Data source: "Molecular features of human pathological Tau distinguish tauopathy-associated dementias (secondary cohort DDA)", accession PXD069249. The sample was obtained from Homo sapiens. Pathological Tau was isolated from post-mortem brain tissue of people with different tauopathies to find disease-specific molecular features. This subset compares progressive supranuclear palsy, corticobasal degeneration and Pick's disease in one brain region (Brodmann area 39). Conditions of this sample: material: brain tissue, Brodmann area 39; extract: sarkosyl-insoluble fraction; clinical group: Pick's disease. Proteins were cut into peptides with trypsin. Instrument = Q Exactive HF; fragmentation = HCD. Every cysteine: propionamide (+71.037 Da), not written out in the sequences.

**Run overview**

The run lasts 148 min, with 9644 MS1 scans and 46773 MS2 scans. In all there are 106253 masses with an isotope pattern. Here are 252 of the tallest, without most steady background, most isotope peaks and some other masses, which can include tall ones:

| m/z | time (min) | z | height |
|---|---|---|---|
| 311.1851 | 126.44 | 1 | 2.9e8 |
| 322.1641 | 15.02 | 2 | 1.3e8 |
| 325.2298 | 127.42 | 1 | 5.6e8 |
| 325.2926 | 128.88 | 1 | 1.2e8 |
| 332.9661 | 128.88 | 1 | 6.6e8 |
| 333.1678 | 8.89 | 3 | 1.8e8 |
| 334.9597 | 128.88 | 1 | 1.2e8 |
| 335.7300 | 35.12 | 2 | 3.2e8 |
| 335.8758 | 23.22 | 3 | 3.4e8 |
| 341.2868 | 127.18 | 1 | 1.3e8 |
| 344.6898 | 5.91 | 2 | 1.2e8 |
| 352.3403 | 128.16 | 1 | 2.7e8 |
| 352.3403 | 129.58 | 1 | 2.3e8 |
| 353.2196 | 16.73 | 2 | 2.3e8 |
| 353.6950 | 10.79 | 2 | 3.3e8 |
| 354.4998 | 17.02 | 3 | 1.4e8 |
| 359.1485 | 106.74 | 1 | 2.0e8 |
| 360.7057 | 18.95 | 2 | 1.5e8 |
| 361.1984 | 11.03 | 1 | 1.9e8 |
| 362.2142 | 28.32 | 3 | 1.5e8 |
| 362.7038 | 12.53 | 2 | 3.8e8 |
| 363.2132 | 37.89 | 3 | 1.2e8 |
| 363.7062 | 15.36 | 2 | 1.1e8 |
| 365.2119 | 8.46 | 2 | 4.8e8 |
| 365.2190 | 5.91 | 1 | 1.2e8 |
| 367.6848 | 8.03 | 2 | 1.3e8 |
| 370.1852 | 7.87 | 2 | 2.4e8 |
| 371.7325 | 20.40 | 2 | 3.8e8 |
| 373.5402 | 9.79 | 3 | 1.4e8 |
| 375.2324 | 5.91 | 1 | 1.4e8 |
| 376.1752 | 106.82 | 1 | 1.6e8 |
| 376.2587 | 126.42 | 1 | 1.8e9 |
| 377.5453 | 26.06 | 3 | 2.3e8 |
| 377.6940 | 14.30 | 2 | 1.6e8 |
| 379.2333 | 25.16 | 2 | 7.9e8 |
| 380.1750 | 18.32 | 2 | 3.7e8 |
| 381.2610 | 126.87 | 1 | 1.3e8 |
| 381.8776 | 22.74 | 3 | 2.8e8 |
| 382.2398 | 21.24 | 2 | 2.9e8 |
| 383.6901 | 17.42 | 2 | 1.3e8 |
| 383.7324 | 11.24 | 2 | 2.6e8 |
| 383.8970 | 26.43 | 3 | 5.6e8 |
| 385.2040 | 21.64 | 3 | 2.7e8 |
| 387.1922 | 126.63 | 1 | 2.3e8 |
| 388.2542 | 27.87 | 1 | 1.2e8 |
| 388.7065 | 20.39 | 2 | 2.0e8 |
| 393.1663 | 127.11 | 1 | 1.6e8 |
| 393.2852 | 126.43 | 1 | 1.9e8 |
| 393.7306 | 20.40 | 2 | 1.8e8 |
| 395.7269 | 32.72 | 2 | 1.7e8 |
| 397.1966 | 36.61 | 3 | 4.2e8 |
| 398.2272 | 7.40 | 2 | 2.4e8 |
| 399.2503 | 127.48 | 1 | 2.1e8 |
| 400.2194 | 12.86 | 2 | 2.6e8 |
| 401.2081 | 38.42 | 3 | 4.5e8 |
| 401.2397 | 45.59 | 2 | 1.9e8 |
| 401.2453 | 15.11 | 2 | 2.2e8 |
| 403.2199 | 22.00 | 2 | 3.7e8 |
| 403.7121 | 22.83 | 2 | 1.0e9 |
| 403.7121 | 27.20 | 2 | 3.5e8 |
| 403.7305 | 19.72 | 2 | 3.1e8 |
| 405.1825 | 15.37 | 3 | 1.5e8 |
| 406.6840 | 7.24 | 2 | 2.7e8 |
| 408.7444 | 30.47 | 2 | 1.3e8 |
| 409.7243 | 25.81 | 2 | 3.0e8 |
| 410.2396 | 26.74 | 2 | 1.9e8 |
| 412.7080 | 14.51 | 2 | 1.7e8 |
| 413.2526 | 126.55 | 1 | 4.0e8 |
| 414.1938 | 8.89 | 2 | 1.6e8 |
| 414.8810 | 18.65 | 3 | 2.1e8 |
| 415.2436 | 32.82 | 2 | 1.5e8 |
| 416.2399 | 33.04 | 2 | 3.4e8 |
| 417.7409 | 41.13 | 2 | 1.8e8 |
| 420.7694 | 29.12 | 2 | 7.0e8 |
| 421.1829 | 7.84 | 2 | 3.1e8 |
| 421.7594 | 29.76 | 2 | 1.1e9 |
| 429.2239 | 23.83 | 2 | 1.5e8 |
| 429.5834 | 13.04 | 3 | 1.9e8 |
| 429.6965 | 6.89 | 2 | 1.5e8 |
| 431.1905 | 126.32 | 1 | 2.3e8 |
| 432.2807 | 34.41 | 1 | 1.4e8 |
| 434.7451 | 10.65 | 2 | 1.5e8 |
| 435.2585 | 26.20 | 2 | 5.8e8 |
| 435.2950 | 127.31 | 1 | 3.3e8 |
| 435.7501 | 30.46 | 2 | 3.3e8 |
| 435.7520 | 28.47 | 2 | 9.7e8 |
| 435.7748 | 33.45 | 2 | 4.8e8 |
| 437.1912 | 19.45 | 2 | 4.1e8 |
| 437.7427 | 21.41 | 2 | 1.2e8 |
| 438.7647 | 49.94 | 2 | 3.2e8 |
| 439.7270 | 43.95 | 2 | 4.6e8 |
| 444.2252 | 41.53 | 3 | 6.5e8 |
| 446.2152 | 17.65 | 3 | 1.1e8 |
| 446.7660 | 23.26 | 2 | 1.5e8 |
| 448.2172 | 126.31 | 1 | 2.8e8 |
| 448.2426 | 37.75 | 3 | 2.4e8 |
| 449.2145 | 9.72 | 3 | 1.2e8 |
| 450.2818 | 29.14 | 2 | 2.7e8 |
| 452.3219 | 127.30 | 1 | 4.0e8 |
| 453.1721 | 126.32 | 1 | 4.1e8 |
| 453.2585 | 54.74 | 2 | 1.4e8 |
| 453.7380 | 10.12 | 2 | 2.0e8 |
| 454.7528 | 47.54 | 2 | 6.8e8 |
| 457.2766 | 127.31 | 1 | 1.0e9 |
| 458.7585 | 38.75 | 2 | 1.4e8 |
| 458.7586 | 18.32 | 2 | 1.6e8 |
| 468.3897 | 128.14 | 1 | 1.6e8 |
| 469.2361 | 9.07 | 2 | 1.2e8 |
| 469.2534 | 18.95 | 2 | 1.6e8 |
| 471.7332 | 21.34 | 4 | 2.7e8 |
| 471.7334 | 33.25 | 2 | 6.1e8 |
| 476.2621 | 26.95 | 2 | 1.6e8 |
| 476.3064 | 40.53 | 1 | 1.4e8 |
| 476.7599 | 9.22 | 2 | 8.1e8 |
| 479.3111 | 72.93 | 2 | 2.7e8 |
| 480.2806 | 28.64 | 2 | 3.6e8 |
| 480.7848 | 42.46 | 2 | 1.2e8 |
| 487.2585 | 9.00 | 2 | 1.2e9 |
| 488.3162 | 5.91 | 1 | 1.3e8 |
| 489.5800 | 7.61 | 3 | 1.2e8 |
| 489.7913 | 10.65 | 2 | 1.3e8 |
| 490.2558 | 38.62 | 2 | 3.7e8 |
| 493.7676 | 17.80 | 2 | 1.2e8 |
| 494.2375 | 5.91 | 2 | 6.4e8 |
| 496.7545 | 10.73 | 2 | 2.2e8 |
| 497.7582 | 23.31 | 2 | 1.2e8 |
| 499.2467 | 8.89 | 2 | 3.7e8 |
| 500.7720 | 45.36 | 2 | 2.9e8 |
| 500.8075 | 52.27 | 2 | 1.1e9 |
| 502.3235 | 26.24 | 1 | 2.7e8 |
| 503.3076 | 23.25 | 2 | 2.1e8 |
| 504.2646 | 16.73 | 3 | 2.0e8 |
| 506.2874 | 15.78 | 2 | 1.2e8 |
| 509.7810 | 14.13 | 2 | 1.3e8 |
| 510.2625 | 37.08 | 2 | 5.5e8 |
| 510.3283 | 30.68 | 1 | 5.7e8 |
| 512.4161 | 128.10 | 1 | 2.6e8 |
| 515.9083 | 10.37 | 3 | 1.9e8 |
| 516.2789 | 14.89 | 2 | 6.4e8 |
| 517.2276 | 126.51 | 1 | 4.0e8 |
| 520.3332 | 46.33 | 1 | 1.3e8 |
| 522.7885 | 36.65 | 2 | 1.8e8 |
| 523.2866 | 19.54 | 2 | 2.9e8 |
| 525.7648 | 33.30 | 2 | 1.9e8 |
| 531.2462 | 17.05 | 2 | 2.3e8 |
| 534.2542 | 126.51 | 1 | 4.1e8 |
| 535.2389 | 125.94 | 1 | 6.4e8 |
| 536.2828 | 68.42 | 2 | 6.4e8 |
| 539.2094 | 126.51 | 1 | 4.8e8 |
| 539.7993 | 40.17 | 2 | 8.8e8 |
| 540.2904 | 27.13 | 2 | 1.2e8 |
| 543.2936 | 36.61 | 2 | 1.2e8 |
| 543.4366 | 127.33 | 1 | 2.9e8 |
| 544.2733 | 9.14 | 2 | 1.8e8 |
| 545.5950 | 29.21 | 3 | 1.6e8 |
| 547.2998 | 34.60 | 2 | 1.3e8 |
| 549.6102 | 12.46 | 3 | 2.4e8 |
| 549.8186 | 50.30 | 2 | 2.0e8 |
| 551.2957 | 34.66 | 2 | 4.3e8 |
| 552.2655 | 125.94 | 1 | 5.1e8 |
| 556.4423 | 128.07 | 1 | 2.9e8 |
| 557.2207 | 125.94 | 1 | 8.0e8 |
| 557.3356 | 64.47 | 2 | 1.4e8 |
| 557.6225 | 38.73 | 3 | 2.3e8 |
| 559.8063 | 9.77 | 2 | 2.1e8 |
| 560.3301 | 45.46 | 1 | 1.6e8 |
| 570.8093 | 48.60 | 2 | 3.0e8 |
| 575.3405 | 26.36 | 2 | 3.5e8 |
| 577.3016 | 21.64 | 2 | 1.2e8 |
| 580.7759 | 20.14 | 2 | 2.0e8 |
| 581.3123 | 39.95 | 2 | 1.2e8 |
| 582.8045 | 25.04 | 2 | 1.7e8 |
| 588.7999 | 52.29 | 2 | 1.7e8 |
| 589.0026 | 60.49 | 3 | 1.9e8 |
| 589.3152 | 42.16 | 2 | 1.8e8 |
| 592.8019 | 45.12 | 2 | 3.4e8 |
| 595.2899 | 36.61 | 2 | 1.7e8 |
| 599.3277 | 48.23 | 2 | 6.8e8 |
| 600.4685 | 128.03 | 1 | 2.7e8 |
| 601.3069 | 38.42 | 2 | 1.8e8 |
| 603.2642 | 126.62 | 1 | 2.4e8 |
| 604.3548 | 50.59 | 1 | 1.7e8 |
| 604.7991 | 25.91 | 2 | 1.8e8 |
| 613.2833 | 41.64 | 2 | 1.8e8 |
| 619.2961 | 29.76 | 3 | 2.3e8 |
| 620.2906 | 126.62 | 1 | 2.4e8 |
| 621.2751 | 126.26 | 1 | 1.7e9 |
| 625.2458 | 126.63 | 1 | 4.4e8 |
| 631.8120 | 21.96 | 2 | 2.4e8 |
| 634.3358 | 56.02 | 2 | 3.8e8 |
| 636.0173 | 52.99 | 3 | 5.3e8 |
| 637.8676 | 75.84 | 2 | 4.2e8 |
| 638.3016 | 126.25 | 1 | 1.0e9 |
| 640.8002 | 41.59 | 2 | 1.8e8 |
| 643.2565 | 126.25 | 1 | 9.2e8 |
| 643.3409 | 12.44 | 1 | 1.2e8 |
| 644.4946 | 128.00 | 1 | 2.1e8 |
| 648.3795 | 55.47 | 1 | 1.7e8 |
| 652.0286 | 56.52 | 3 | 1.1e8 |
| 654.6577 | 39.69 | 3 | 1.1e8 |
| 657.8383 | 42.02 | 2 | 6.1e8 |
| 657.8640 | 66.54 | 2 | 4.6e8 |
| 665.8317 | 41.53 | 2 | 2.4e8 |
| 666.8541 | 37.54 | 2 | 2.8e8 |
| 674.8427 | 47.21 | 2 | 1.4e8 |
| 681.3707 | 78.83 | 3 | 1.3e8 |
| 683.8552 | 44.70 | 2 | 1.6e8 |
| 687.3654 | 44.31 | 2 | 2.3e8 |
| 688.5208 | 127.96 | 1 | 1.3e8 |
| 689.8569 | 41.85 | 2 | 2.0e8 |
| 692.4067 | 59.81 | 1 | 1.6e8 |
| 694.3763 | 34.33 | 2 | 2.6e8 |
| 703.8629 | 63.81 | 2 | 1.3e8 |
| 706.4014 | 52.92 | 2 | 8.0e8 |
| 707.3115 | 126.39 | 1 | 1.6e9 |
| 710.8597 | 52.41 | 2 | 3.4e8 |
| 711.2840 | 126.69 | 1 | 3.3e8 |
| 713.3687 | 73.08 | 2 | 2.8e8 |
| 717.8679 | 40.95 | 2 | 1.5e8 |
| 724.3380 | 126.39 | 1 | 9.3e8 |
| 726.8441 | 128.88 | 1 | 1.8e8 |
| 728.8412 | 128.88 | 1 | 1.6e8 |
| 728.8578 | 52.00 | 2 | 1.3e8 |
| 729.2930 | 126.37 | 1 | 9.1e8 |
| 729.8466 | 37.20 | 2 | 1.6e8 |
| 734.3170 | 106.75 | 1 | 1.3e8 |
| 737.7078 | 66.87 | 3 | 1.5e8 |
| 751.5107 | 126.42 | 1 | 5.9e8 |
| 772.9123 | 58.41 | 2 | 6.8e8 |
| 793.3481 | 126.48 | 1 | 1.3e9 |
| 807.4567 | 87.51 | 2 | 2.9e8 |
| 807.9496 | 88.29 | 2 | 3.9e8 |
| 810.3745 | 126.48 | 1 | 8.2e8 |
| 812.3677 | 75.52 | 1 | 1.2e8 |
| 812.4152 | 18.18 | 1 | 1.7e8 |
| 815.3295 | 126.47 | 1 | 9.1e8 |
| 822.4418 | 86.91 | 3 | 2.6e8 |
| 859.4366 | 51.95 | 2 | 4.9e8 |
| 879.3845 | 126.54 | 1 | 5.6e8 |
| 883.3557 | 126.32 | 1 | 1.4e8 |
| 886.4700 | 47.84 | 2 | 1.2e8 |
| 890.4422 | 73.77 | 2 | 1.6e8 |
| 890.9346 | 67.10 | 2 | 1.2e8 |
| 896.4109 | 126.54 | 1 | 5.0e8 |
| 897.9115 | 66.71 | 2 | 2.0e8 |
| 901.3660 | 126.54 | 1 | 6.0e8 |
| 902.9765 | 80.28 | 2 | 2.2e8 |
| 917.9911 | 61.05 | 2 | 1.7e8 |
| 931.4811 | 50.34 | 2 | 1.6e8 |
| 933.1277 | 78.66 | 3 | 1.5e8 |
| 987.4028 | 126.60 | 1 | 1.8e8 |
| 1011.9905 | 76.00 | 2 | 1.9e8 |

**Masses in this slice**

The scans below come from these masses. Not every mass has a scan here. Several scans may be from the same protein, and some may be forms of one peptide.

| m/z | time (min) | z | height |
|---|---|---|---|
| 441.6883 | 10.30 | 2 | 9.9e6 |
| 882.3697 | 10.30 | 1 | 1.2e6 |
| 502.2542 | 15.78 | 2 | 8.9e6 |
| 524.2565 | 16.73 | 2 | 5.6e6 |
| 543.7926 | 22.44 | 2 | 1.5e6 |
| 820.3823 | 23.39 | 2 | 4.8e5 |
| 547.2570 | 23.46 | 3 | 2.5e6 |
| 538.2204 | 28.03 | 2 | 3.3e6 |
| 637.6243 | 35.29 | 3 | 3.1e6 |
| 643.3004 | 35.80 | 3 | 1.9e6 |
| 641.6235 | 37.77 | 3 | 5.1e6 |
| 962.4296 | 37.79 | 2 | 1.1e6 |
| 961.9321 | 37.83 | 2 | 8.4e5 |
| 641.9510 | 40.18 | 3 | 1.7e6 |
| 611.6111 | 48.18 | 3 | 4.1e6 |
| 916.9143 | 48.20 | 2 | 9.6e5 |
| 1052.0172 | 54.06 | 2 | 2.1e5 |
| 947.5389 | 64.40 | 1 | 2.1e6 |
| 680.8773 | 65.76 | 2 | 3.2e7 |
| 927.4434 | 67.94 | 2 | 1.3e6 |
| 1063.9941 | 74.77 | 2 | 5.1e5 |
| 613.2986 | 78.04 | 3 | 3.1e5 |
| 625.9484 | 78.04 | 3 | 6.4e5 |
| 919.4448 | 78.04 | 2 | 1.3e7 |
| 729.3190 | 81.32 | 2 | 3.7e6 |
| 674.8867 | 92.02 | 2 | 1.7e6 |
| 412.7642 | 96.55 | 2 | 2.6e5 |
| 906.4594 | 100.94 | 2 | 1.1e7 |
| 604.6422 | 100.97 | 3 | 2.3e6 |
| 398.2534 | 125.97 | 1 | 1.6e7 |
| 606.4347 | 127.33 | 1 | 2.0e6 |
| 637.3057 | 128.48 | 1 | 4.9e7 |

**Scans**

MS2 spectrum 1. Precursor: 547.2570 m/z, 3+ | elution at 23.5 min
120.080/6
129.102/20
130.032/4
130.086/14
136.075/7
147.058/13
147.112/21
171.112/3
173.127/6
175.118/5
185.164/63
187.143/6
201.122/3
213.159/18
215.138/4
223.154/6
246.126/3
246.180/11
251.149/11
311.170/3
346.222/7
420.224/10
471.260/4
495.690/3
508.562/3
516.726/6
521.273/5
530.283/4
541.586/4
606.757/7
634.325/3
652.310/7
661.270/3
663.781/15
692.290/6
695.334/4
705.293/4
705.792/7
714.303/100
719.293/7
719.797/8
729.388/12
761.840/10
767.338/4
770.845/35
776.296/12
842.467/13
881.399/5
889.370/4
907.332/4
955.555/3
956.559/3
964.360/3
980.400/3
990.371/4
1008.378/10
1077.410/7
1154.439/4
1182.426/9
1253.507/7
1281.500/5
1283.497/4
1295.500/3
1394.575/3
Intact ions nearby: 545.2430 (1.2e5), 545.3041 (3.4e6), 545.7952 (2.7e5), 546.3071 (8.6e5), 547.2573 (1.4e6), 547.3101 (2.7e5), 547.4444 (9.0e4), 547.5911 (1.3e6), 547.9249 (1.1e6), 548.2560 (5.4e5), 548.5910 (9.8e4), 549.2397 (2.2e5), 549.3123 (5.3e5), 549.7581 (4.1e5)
Annotation:
y1: 147.112
y2: 246.180
y3: 420.224
y4: 521.273
y5: 652.310
y6: 767.338
y9²⁺: 606.757
y10²⁺: 663.781
y11²⁺: 714.303
y12²⁺: 770.845
b2: 213.159
b11: 1394.575
y1-H2O: 129.102
y1-NH3: 130.086
y11-H2O²⁺: 705.293
y11-NH3²⁺: 705.792
y12-H2O²⁺: 761.840
a2: 185.164
int LT-CO: 187.143
int LT: 215.138
Assignment: VLTNCRDDMTCVK
Reliability: 99%
Could also be: n/a

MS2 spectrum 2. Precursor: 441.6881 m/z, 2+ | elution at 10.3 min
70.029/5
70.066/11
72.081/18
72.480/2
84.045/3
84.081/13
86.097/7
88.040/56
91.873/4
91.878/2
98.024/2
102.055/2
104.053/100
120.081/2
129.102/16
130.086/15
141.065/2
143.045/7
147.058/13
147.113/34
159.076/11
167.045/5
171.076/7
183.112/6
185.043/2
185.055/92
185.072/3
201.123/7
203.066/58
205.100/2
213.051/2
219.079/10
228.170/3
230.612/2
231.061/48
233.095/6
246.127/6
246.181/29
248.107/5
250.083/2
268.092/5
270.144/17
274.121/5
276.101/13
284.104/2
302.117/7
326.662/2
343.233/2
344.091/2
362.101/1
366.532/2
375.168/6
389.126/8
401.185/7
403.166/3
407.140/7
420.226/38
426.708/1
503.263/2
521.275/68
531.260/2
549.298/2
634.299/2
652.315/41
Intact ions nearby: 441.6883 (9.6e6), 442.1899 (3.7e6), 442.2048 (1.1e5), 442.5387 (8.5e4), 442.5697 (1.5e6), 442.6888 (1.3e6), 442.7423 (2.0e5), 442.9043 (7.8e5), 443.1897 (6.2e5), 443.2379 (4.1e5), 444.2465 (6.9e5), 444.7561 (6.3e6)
Against scan 1, the neutral mass is about 757.39 Da lighter. Recurring here: scan 1's y1, y2, y3, y4 and y5.
Annotation:
y1: 147.113
y2: 246.181
y3: 420.226
y4: 521.275
y5: 652.315
y5²⁺: 326.662
b2: 231.061
b3: 362.101
y1-H2O: 129.102
y1-NH3: 130.086
y2-H2O: 228.170
y4-H2O: 503.263
y5-H2O: 634.299
y6-H2O²⁺: 375.168
b2-H2O: 213.051
b3-H2O: 344.091
a1: 88.040
a2: 203.066
int MT-CO: 205.100
int MT: 233.095
int CV-CO: 246.127
int TC-CO: 248.107
int CV: 274.121
int TC: 276.101
int MTC: 407.140
imm. V: 72.081
imm. K-NH3: 84.081
imm. M: 104.053
Assignment: DDMTCVK
Reliability: 99%
Could also be: n/a

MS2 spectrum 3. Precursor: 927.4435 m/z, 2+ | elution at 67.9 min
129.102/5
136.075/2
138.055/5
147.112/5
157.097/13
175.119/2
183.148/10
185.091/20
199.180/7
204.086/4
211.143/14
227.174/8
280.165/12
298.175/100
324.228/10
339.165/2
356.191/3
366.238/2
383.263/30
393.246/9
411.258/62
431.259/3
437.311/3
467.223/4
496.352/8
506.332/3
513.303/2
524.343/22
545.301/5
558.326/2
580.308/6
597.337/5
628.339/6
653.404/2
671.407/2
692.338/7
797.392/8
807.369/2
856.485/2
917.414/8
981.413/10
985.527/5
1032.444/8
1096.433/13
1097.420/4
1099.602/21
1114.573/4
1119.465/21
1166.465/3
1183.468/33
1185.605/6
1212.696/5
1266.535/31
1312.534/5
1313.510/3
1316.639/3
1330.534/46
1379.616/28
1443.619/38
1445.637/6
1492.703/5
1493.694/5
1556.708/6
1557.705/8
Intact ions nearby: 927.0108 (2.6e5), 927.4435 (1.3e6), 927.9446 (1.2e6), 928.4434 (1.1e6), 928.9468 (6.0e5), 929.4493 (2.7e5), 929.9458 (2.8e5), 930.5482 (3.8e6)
Annotation:
y1: 147.112
y4: 431.259
y5: 545.301
y6: 692.338
y7: 807.369
y8: 981.413
y9: 1096.433
y10: 1183.468
y11: 1330.534
y12: 1443.619
y13: 1556.708
b2: 185.091
b3: 298.175
b4: 411.258
b5: 524.343
b6: 671.407
y1-H2O: 129.102
y6-CH4SO: 628.339
y8-CH4SO: 917.414
y9-CH4SO: 1032.444
y10-CH4SO: 1119.465
y11-CH4SO: 1266.535
y11-H2O: 1312.534
y11-NH3: 1313.510
y12-CH4SO: 1379.616
y13-CH4SO: 1492.703
b3-H2O: 280.165
b4-H2O: 393.246
b5-H2O: 506.332
b6-H2O: 653.404
a2: 157.097
a4: 383.263
a5: 496.352
int PL-CO: 183.148
int LI-CO: 199.180
int PL: 211.143
int LI: 227.174
int PLI: 324.228
int PLII: 437.311
y13-CH4SO+i: 1493.694
y13+i: 1557.705
Assignment: SPLIIFSDCDM(+15.99)NNAVK
Reliability: 99%
Could also be: n/a

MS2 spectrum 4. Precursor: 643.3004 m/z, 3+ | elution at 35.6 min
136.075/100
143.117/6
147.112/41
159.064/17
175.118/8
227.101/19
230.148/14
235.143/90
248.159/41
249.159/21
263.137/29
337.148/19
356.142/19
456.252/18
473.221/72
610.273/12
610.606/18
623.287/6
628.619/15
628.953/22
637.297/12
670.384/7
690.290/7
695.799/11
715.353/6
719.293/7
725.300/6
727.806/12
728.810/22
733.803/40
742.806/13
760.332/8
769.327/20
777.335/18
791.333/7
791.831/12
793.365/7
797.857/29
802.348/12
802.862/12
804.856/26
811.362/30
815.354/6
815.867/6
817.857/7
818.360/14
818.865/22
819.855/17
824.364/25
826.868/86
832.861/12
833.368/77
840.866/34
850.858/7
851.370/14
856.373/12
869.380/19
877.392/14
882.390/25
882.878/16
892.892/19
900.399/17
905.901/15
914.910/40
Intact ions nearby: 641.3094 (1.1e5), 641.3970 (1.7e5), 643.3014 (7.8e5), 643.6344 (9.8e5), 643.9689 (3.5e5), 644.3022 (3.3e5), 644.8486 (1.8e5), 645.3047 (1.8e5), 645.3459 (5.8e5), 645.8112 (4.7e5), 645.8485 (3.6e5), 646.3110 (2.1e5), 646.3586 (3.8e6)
Annotation:
y1: 147.112
y2: 248.159
y14²⁺: 797.857
y15²⁺: 833.368
y16²⁺: 914.910
y16³⁺: 610.273
b2: 263.137
b13²⁺: 742.806
b14²⁺: 791.333
b15²⁺: 840.866
y2-H2O: 230.148
y15-H2O²⁺: 824.364
y16-H2O²⁺: 905.901
b12-H2O²⁺: 690.290
b13-H2O²⁺: 733.803
b16-H2O²⁺: 882.390
b16-NH3²⁺: 882.878
a2: 235.143
precursor-H2O³⁺: 637.297
imm. Y: 136.075
y16³⁺+i: 610.606
b14²⁺+i: 791.831
Assignment: VYACEVTHQGLSSPVTK + a calcium ion in place of two protons (+37.947 Da) (site open)
Reliability: 30%
Could also be: n/a

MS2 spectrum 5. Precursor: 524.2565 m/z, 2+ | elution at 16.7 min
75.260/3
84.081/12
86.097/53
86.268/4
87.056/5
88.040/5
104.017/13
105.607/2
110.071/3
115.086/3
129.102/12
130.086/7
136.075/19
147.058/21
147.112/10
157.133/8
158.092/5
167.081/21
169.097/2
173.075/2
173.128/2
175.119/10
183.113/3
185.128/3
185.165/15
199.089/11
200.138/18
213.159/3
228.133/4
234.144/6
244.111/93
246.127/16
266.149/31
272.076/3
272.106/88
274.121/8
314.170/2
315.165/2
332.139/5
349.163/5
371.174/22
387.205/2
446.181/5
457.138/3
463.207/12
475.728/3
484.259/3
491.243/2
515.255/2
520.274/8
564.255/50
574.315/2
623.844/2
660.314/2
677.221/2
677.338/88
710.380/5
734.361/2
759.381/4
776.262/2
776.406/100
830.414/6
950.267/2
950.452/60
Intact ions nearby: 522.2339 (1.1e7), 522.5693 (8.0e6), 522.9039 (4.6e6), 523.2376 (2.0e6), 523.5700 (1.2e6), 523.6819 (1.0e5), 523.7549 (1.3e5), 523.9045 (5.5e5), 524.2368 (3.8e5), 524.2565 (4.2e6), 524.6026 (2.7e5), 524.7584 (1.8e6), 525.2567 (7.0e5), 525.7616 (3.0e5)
Annotation:
y1: 175.119
y2: 349.163
y3: 463.207
y4: 564.255
y5: 677.338
y6: 776.406
y7: 950.452
y7²⁺: 475.728
b2: 272.106
b3: 371.174
b4: 484.259
y1-NH3: 158.092
y2-NH3: 332.139
y3-NH3: 446.181
y4-NH3²⁺: 274.121
y5-NH3: 660.314
y6-NH3: 759.381
a2: 244.111
precursor-H2O²⁺: 515.255
int VL-CO: 185.165
int VL: 213.159
int CVL: 387.205
imm. L/I: 86.097
imm. N: 87.056
Assignment: PCVLTNCR
Reliability: 99%
Could also be: n/a

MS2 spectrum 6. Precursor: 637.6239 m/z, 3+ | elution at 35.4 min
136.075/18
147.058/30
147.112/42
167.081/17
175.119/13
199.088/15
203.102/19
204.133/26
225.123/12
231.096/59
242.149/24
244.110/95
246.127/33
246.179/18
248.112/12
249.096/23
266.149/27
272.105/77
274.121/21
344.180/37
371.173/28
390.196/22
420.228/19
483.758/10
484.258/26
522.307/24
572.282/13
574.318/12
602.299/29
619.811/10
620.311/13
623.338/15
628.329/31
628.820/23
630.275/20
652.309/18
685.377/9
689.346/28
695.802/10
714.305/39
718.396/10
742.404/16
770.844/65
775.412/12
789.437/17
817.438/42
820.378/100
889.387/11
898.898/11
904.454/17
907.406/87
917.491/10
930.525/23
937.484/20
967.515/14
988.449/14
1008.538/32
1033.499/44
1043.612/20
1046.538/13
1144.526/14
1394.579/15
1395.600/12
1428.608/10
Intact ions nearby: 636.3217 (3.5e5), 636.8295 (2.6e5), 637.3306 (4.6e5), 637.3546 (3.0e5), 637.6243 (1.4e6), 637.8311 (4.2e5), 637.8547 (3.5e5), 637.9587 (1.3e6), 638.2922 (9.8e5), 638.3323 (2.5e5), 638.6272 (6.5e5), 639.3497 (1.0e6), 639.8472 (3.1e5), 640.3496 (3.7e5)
Compared with scan 1, the neutral mass is about 271.10 Da heavier. Recurring here: scan 1's y1, y2, y3, y5, y11²⁺ and y12²⁺. Moved by the same mass: that scan's b2 to 484.258 (b4 here).
Annotation:
y1: 147.112
y2: 246.179
y3: 420.228
y5: 652.309
y11²⁺: 714.305
y12²⁺: 770.844
y13²⁺: 820.378
y14²⁺: 907.406
b2: 272.105
b3: 371.173
b4: 484.258
b9: 1144.526
b10²⁺: 630.275
b11²⁺: 695.802
y14-NH3²⁺: 898.898
a2: 244.110
int CV-CO: 246.127
int CV: 274.121
Assignment: PCVLTNCRDDMTCVK
Reliability: 99%
Could also be: n/a

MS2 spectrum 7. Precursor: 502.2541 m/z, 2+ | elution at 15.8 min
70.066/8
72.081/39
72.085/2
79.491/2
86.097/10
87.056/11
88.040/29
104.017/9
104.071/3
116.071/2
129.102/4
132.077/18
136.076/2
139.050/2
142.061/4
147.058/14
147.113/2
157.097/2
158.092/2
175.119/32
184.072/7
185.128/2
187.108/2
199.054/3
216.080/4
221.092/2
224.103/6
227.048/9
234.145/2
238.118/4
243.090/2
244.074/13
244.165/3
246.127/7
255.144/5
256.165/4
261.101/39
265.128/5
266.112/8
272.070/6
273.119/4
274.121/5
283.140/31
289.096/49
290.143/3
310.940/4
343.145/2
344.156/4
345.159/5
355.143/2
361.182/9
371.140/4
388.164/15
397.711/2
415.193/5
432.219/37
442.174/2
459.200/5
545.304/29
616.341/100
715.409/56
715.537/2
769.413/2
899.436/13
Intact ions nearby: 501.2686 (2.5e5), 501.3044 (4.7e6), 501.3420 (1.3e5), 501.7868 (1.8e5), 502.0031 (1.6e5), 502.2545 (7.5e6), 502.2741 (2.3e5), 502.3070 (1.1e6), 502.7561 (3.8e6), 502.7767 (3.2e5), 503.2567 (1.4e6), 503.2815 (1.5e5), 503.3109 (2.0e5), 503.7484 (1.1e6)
Annotation:
y1: 175.119
y2: 290.143
y3: 361.182
y4: 432.219
y5: 545.304
y6: 616.341
y7: 715.409
b2: 289.096
b3: 388.164
b4: 459.200
y1-NH3: 158.092
y2-NH3: 273.119
y3-NH3: 344.156
y4-NH3: 415.193
b2-NH3: 272.070
b3-NH3: 371.140
b4-NH3: 442.174
a1: 87.056
a2: 261.101
int AI: 185.128
int CV-CO: 246.127
int AIA: 256.165
int CV: 274.121
int CVA: 345.159
imm. V: 72.081
imm. L/I: 86.097
imm. D: 88.040
Assignment: NCVAIAADR
Reliability: 99%
Could also be: n/a

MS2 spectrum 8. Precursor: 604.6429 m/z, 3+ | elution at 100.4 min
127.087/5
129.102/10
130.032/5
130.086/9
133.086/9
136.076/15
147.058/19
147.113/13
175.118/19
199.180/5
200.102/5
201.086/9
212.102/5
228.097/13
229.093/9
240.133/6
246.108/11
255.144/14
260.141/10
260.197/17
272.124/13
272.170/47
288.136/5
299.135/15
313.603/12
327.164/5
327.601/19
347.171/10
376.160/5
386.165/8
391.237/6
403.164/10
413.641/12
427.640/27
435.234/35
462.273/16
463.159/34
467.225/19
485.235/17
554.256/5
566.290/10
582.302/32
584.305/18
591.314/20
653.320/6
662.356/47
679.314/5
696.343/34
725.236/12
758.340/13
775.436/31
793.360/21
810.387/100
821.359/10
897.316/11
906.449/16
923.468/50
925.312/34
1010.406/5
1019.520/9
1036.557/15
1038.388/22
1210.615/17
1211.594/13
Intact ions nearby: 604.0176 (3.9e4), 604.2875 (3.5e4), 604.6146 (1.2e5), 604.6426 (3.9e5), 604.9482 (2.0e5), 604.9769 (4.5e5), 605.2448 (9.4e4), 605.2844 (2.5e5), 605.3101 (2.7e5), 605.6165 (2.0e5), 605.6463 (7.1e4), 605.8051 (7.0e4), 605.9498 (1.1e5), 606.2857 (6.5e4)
Annotation:
y1: 175.118
y2: 272.170
y3: 435.234
y4: 582.302
y5: 696.343
y6: 810.387
y7: 923.468
y8: 1036.557
b3: 246.108
y2-NH3: 255.144
y5-NH3: 679.314
y6-NH3: 793.360
y7-NH3: 906.449
y8-NH3: 1019.520
b3-H2O: 228.097
b4-H2O: 299.135
b5-H2O: 386.165
b6-H2O: 485.235
b7-H2O: 584.305
b8-H2O: 758.340
int NN: 229.093
int CL-CO: 260.141
int CL: 288.136
int NNF: 376.160
imm. Y: 136.076
Assignment: SGTASVVCLLNNFYPR
Reliability: 99%
Could also be: n/a

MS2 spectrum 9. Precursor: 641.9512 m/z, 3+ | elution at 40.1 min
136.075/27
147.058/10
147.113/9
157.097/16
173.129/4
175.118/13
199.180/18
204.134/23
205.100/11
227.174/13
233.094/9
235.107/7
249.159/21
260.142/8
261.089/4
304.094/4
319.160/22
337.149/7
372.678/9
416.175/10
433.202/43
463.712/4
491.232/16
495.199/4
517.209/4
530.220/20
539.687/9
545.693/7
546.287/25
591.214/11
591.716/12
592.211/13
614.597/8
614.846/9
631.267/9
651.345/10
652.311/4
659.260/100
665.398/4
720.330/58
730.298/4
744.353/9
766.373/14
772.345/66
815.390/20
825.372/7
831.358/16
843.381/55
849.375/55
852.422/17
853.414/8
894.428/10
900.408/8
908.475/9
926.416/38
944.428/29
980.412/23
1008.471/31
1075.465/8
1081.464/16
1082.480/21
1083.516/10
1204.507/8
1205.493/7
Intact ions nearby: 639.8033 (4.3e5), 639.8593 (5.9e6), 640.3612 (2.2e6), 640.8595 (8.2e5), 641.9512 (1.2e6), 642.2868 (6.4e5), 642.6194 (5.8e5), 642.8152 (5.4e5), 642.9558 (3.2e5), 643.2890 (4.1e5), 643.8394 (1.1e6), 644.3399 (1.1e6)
Annotation:
y1: 147.113
y2: 204.134
y3: 319.160
y4: 433.202
y5: 546.287
y6: 720.330
y7: 849.375
y8: 980.412
y9: 1081.464
b4: 530.220
b5: 659.260
b6: 772.345
b7: 843.381
b8: 944.428
b9: 1075.465
b10: 1204.507
y4-NH3: 416.175
y7-H2O: 831.358
b7-H2O: 825.372
b8-H2O: 926.416
b8-H2O²⁺: 463.712
a5: 631.267
a6: 744.353
a7: 815.390
int TM-CO: 205.100
int TM: 233.094
int ME: 261.089
int EC: 304.094
int CINN(+0.98): 517.209
Assignment: EREDEIATMECINN(+0.98)GK
Reliability: 99%
Could also be: n/a

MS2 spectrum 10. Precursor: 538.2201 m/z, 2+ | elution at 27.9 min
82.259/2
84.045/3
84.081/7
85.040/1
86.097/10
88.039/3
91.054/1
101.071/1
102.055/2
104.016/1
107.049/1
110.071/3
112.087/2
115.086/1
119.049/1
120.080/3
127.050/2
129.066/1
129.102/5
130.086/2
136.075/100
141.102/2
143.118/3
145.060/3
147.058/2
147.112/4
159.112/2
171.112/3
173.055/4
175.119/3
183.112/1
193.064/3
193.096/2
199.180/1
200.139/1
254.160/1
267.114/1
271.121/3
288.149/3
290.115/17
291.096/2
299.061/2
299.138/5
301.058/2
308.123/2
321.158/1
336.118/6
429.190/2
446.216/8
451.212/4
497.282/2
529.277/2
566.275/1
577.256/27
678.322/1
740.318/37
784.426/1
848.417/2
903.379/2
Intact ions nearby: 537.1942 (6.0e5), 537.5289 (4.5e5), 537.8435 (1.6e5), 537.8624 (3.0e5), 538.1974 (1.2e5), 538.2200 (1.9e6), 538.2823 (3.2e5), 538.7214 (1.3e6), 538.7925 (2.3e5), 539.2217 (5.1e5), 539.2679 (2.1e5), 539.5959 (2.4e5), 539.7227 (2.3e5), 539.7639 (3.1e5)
Annotation:
y1: 193.064
y2: 290.115
y3: 446.216
y4: 577.256
y5: 740.318
y6: 903.379
b2: 173.055
b3: 336.118
y3-NH3: 429.190
a1: 88.039
a2: 145.060
a3: 308.123
int RP: 254.160
int MR: 288.149
int YMR: 451.212
imm. R-NH3: 112.087
imm. Y: 136.075
Assignment: DGYYMRPC
Reliability: 99%
Could also be: n/a

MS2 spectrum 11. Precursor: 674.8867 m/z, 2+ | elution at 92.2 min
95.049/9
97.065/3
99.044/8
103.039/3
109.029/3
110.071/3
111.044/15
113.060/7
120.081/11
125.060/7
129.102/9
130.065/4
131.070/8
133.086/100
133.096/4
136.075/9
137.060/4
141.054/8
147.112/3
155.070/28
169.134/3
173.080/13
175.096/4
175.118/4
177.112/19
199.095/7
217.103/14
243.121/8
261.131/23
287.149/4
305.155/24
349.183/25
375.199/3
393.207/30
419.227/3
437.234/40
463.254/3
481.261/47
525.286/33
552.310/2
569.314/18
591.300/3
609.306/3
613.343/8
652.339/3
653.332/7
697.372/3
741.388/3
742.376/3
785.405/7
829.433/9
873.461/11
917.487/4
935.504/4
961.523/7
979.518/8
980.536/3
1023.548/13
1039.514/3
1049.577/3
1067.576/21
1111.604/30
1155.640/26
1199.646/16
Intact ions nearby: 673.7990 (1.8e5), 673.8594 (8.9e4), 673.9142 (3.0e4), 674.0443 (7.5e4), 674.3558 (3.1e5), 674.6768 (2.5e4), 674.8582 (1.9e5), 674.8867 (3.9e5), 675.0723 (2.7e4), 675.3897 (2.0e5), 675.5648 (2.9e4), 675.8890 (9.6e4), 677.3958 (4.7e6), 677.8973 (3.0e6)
Annotation: none
Assignment: none found

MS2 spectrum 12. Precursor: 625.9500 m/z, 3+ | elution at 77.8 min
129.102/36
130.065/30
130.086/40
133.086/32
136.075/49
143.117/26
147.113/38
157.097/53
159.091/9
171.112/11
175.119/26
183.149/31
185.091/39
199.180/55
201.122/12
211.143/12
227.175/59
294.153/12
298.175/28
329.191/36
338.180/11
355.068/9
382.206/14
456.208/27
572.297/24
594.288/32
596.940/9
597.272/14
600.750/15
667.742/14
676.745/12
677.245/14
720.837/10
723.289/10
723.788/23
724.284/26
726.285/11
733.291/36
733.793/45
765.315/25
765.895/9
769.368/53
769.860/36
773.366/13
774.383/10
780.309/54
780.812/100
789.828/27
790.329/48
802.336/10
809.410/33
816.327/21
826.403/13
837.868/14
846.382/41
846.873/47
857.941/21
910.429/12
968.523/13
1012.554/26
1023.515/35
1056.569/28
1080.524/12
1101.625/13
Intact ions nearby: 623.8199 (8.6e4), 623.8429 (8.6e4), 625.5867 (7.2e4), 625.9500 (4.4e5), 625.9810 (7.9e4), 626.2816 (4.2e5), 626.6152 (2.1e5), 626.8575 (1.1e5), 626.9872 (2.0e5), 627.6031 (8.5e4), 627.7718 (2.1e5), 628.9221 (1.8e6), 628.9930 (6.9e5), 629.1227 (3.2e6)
Annotation:
y1: 147.113
y11²⁺: 676.745
y12²⁺: 733.291
y13²⁺: 789.828
y14²⁺: 846.382
y15³⁺: 596.940
b2: 185.091
b3: 298.175
y1-H2O: 129.102
y1-NH3: 130.086
y7-H2O: 773.366
y11-H2O²⁺: 667.742
y12-H2O²⁺: 724.284
y14-NH3²⁺: 837.868
a2: 157.097
y15³⁺+i: 597.272
y11²⁺+i: 677.245
y12²⁺+i: 733.793
y13²⁺+i: 790.329
Assignment: SPLIIFSDCDMNNAVK with a calcium ion in place of two protons (+37.947 Da) (unlocalised)
Reliability: 40%
Could also be: n/a

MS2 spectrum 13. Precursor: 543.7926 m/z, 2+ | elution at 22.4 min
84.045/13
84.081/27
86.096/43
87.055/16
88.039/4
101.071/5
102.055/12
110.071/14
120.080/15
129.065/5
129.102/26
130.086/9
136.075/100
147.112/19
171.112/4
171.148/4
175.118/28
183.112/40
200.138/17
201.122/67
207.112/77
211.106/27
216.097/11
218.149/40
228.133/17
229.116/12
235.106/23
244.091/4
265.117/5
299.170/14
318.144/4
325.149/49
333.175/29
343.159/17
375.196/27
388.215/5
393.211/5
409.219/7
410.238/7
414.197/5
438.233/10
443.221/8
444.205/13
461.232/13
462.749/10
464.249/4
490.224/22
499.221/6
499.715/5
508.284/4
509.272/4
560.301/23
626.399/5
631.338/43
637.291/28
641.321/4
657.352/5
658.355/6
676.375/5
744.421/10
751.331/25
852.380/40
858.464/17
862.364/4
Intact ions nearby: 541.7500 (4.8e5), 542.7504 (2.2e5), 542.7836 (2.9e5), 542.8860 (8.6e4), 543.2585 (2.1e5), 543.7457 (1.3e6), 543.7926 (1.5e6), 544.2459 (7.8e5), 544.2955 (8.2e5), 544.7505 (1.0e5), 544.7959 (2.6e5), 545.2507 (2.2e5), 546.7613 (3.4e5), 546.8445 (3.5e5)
Annotation:
y1: 147.112
y2: 218.149
y3: 333.175
y4: 461.232
y5: 560.301
y6: 631.338
y7: 744.421
y8: 858.464
b2: 229.116
b3: 343.159
y1-H2O: 129.102
y1-NH3: 130.086
y2-H2O: 200.138
y4-H2O: 443.221
y4-NH3: 444.205
b2-H2O: 211.106
b3-H2O: 325.149
b4-H2O: 438.233
b5-H2O: 509.272
a1: 102.055
a2: 201.122
int NLA: 299.170
int AVQN(+0.98): 414.197
imm. E-H2O: 84.045
imm. K-NH3: 84.081
imm. L/I: 86.096
imm. N: 87.055
imm. Q: 101.071
Assignment: EVNLAVQN(+0.98)AK
Reliability: 99%
Could also be: n/a

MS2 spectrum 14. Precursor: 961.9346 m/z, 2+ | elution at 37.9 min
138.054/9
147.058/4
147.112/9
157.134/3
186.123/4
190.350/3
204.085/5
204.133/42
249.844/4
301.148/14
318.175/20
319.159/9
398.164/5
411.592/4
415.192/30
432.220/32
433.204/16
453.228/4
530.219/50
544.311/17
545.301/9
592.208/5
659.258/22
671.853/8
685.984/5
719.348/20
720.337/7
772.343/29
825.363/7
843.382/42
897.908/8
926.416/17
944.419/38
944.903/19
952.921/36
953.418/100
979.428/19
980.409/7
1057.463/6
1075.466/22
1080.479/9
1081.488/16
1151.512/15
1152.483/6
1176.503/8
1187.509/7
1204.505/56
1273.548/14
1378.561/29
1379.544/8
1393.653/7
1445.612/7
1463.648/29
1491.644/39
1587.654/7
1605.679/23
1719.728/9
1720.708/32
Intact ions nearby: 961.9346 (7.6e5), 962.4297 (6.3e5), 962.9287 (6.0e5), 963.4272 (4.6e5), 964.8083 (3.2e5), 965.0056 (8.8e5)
Against scan 9, this peptide measures about 0.98 Da lighter. The peaks in common include scan 9's b5, b6, b7, b8, b9, b10, y1 and y2. Shifted by that mass: that scan's y3 to 318.175, y4 to 432.220, y5 to 545.301, y6 to 719.348, y8 to 979.428.
Annotation:
y1: 147.112
y2: 204.133
y3: 318.175
y4: 432.220
y5: 545.301
y6: 719.348
y8: 979.428
y9: 1080.479
y10: 1151.512
y12: 1393.653
b3: 415.192
b4: 530.219
b5: 659.258
b6: 772.343
b7: 843.382
b8: 944.419
b9: 1075.466
b10: 1204.505
b11: 1378.561
b12: 1491.644
b13: 1605.679
b14: 1719.728
y2-H2O: 186.123
y3-NH3: 301.148
b3-NH3: 398.164
b7-H2O: 825.363
b8-H2O: 926.416
b9-H2O: 1057.463
b13-H2O: 1587.654
a12: 1463.648
precursor-H2O²⁺: 952.921
precursor-NH3²⁺: 953.418
Assignment: EREDEIATMECINNGK
Reliability: 99%
Could also be: n/a

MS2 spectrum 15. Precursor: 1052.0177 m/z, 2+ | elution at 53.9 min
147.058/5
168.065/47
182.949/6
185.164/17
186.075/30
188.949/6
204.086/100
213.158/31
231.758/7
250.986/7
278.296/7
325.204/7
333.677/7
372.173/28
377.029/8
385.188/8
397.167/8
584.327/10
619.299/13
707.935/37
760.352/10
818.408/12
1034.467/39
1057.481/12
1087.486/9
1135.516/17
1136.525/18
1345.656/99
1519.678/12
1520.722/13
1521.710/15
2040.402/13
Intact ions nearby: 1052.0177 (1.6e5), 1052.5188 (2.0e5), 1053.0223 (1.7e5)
Annotation:
y6: 619.299
y8: 818.408
y10: 1034.467
y11: 1135.516
y13: 1345.656
y14: 1519.678
y14²⁺: 760.352
b2: 213.158
b5: 584.327
a2: 185.164
int IEE: 372.173
int CPL: 385.188
y11+i: 1136.525
Assignment: LVIEECPLTSEAQTNDAAK
Reliability: 90%
Could also be: n/a

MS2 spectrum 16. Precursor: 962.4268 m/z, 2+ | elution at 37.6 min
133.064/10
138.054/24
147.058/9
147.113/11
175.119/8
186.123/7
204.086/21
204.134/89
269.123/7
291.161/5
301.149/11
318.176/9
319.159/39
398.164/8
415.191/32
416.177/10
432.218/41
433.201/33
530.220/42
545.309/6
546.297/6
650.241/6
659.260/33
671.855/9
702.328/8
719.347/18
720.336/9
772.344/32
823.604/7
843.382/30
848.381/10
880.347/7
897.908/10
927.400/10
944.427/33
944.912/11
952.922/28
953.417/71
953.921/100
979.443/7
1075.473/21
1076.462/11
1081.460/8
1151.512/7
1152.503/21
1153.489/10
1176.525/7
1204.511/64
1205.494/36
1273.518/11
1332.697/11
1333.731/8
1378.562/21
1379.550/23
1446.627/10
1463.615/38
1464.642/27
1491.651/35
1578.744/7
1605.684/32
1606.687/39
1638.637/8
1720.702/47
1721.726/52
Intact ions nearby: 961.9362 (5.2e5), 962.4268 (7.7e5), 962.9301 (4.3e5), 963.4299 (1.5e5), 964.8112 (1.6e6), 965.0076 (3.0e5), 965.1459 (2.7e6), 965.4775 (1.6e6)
Same neutral mass as scan 9, in a different charge state, but 3 min earlier. Shared peaks include scan 9's b10, y1, y2, y3, y4, y5, y6 and y9.
Annotation:
y1: 147.113
y2: 204.134
y3: 319.159
y4: 433.201
y5: 546.297
y6: 720.336
y9: 1081.460
y10: 1152.503
y15²⁺: 897.908
b3: 415.191
b4: 530.220
b5: 659.260
b6: 772.344
b7: 843.382
b8: 944.427
b9: 1075.473
b10: 1204.511
b11: 1378.562
b12: 1491.651
b13: 1605.684
b14: 1720.702
y2-H2O: 186.123
y3-H2O: 301.149
y4-NH3: 416.177
b2-NH3: 269.123
b3-NH3: 398.164
b8-NH3: 927.400
precursor-H2O²⁺: 953.417
precursor-NH3²⁺: 953.921
b13+i: 1606.687
Assignment: EREDEIATMECINN(+0.98)GK
Reliability: 99%
Could also be: n/a

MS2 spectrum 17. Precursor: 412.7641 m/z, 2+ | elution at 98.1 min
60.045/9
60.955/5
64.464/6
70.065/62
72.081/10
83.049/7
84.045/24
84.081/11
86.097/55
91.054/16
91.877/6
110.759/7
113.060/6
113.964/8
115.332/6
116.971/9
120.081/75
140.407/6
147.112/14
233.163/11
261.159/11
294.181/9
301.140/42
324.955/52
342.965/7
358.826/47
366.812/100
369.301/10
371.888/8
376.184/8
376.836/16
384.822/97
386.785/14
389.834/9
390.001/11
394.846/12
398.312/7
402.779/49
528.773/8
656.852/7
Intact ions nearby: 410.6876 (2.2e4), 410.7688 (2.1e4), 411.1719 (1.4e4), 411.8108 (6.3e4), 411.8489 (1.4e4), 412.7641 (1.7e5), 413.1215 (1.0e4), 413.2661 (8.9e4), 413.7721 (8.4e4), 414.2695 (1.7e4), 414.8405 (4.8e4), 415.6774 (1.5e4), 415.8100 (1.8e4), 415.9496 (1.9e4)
Annotation: none
Assignment: none found

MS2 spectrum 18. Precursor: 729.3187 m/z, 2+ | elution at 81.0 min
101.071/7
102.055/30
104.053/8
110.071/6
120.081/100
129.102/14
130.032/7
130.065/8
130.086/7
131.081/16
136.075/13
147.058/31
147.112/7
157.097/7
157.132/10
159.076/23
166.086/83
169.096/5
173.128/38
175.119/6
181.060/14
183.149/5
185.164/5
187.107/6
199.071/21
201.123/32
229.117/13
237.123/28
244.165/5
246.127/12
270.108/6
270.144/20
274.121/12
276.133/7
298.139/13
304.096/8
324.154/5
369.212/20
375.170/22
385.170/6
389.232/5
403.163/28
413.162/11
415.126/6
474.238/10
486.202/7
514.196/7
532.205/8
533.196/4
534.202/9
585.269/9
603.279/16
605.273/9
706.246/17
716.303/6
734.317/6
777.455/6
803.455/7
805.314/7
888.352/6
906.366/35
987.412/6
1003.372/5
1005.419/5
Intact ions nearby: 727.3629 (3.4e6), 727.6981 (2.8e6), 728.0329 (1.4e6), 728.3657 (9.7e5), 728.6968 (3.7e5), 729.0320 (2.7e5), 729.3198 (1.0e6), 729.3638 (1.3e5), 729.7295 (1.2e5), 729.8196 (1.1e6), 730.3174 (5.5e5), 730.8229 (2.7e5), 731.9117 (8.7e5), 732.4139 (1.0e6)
Annotation:
y1: 166.086
y2: 237.123
y3: 324.154
b2: 201.123
b3: 375.170
b4: 474.238
b5: 603.279
b6: 734.317
b8: 906.366
b5-H2O: 585.269
b6-H2O: 716.303
b8-H2O: 888.352
a2: 173.128
int SA-CO: 131.081
int SA: 159.076
int VE: 229.117
int VC-CO: 246.127
int VC: 274.121
int MGD: 304.096
int CVE: 403.163
int CVEM: 534.202
imm. E: 102.055
imm. M: 104.053
imm. F: 120.081
Assignment: TVCVEMGDVESAF
Reliability: 99%
Could also be: n/a

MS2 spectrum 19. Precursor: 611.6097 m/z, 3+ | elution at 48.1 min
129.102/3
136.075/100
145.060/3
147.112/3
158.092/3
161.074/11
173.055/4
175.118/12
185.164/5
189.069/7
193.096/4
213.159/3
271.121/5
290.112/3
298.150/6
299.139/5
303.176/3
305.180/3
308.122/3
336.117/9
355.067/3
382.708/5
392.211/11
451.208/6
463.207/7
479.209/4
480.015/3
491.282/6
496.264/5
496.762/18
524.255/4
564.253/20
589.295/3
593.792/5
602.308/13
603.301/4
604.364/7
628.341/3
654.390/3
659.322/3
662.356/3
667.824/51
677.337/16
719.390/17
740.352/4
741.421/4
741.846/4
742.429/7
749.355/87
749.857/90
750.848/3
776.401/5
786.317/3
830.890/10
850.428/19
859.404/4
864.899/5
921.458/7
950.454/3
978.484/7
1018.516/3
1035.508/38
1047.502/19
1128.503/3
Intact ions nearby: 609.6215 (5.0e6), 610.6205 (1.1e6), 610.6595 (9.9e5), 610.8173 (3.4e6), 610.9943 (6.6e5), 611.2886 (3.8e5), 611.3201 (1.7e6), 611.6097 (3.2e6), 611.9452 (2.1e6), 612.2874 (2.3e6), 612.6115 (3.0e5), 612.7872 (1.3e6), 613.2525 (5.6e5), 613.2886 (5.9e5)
Compared with scan 10, the neutral mass is about 757.38 Da heavier. The peaks in common include that scan's b2 and b3. Moved by the same mass: that scan's y1 to 950.454 (y7 here), y2 to 1047.502 (y8 here).
Annotation:
y1: 175.118
y3: 463.207
y4: 564.253
y5: 677.337
y6: 776.401
y7: 950.454
y8: 1047.502
y8²⁺: 524.255
y9²⁺: 602.308
y10²⁺: 667.824
y11²⁺: 749.355
y12²⁺: 830.890
y13²⁺: 859.404
b2: 173.055
b3: 336.117
b6: 786.317
y1-NH3: 158.092
y5-H2O: 659.322
y9-NH3²⁺: 593.792
y11-H2O²⁺: 740.352
a2: 145.060
a3: 308.122
int VL-CO: 185.164
int VL: 213.159
int YMR: 451.208
imm. Y: 136.075
y11²⁺+i: 749.857
Assignment: DGYYMRPCVLTNCR
Reliability: 90%
Could also be: n/a
Probable co-eluting peptide: GMGGAMDLVSSAK, 2+, precursor 612.29. Ions: y1 147.112, b2 189.069, y3 305.180, y4 392.211, y5 491.282, y6 604.364, y7 719.390, y8 850.428, y10 978.484, y11 1035.508

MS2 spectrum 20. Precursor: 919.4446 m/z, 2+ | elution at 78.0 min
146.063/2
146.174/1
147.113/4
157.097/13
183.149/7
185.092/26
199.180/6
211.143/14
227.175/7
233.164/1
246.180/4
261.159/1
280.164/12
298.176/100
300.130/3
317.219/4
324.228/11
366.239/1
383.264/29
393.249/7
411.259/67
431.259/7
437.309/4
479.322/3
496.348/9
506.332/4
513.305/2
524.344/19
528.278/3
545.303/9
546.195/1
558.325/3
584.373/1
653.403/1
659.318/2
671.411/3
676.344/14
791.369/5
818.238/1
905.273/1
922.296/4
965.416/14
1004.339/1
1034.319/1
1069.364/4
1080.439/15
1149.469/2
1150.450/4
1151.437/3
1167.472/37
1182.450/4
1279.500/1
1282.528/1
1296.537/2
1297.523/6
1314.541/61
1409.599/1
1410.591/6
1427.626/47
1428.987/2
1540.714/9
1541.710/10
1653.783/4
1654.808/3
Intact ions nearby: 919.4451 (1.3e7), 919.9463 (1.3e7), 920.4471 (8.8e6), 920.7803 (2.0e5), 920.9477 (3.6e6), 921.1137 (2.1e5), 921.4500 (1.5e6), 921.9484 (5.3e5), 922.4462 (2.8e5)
Against scan 3, this peptide measures about 16.00 Da lighter. Recurring here: that scan's b2, b3, b4, b5, b6, y1, y4 and y5. Moved by the same mass: that scan's y6 to 676.344, y7 to 791.369, y8 to 965.416, y9 to 1080.439, y10 to 1167.472.
Annotation:
y1: 147.113
y2: 246.180
y3: 317.219
y4: 431.259
y5: 545.303
y6: 676.344
y7: 791.369
y8: 965.416
y9: 1080.439
y10: 1167.472
y11: 1314.541
y12: 1427.626
y13: 1540.714
y14: 1653.783
b2: 185.092
b3: 298.176
b4: 411.259
b5: 524.344
b6: 671.411
y5-NH3: 528.278
y6-NH3: 659.318
y10-H2O: 1149.469
y10-NH3: 1150.450
y11-H2O: 1296.537
y11-NH3: 1297.523
y12-NH3: 1410.591
b3-H2O: 280.164
b4-H2O: 393.249
b5-H2O: 506.332
b6-H2O: 653.403
a2: 157.097
a4: 383.264
a5: 496.348
int PL-CO: 183.149
int LI-CO: 199.180
int PL: 211.143
int LI: 227.175
int IF-CO: 233.164
int IF: 261.159
int NNA: 300.130
int PLI: 324.228
int PLII: 437.309
y13+i: 1541.710
Assignment: SPLIIFSDCDMNNAVK
Reliability: 99%
Could also be: n/a

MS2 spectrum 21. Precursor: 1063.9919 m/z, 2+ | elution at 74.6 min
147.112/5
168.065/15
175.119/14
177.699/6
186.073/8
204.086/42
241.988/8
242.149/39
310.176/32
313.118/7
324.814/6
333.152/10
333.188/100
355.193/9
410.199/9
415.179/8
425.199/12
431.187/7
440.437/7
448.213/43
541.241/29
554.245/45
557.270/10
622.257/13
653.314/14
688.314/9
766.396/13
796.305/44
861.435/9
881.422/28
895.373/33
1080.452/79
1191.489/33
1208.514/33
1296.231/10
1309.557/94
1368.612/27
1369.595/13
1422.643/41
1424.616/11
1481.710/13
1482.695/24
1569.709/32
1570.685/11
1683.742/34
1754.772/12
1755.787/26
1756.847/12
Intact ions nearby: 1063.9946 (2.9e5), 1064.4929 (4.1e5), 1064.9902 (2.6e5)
Annotation:
y1: 175.119
y3: 333.188
y4: 448.213
y5: 622.257
y6: 796.305
y7: 895.373
y9: 1080.452
y10: 1208.514
y11: 1309.557
y12: 1422.643
y13: 1569.709
y14: 1683.742
b3: 242.149
y4-NH3: 431.187
y10-NH3: 1191.489
b6-NH3: 541.241
b7-NH3: 688.314
int ANF: 333.152
Assignment: GALMANFLTQGQVCCN(+0.98)GTR
Reliability: 99%
Could also be: n/a

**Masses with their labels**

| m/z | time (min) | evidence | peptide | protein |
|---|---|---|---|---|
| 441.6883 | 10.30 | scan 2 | DDMTCVK | ALDH9A1 |
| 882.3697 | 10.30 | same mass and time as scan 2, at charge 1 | DDMTCVK | ALDH9A1 |
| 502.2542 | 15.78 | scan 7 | NCVAIAADR | PSMB3 |
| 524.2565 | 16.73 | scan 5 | PCVLTNCR | ALDH9A1 |
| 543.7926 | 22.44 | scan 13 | EVNLAVQN(+0.98)AK | ALDH9A1 |
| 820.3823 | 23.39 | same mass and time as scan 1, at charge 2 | VLTNCRDDMTCVK | ALDH9A1 |
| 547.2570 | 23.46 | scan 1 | VLTNCRDDMTCVK | ALDH9A1 |
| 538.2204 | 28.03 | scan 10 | DGYYMRPC | ALDH9A1 |
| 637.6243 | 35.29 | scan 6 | PCVLTNCRDDMTCVK | ALDH9A1 |
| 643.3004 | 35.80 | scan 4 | VYACEVTHQGLSSPVTK plus a calcium ion in place of two protons (+37.947 Da), site not determined (only a guess) | Immunoglobulin kappa light chain (P0DOX7) (or a close relative), if the peptide is right |
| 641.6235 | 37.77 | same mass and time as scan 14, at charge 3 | EREDEIATMECINNGK | ALDH9A1 |
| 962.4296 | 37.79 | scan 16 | EREDEIATMECINN(+0.98)GK | ALDH9A1 |
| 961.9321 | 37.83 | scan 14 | EREDEIATMECINNGK | ALDH9A1 |
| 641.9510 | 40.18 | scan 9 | EREDEIATMECINN(+0.98)GK | ALDH9A1 |
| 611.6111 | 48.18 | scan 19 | DGYYMRPCVLTNCR | ALDH9A1 |
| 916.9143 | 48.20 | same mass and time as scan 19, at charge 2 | DGYYMRPCVLTNCR | ALDH9A1 |
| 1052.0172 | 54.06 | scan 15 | LVIEECPLTSEAQTNDAAK | RFTN2 |
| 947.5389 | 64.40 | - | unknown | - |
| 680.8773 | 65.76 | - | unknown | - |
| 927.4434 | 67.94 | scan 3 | SPLIIFSDCDM(+15.99)NNAVK | ALDH9A1 |
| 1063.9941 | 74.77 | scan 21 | GALMANFLTQGQVCCN(+0.98)GTR | ALDH9A1 |
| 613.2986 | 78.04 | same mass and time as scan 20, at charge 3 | SPLIIFSDCDMNNAVK | ALDH9A1 |
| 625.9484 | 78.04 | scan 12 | SPLIIFSDCDMNNAVK with a calcium ion in place of two protons (+37.947 Da) (unlocalised) (only a guess) | ALDH9A1, if the peptide is right |
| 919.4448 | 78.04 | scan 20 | SPLIIFSDCDMNNAVK | ALDH9A1 |
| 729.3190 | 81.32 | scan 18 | TVCVEMGDVESAF | ALDH9A1 |
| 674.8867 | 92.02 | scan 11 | unknown | - |
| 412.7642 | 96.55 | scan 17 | unknown | - |
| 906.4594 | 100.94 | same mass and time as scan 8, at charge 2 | SGTASVVCLLNNFYPR | Immunoglobulin kappa light chain (P0DOX7) (or a close relative) |
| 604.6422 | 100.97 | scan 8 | SGTASVVCLLNNFYPR | Immunoglobulin kappa light chain (P0DOX7) (or a close relative) |
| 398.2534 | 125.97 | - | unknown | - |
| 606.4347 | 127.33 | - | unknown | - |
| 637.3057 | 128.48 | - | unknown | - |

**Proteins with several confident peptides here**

- Scans 1, 2, 3, 5, 6, 9, 10, 13, 14, 16, 18, 19, 20 and 21: 11 peptides of 4-trimethylaminobutyraldehyde dehydrogenase (ALDH9A1, P49189). These scans cover residues 50-59, 86-101, 259-293, 369-389 and 482-494 of its 494 residues. Scan 12 may belong here too.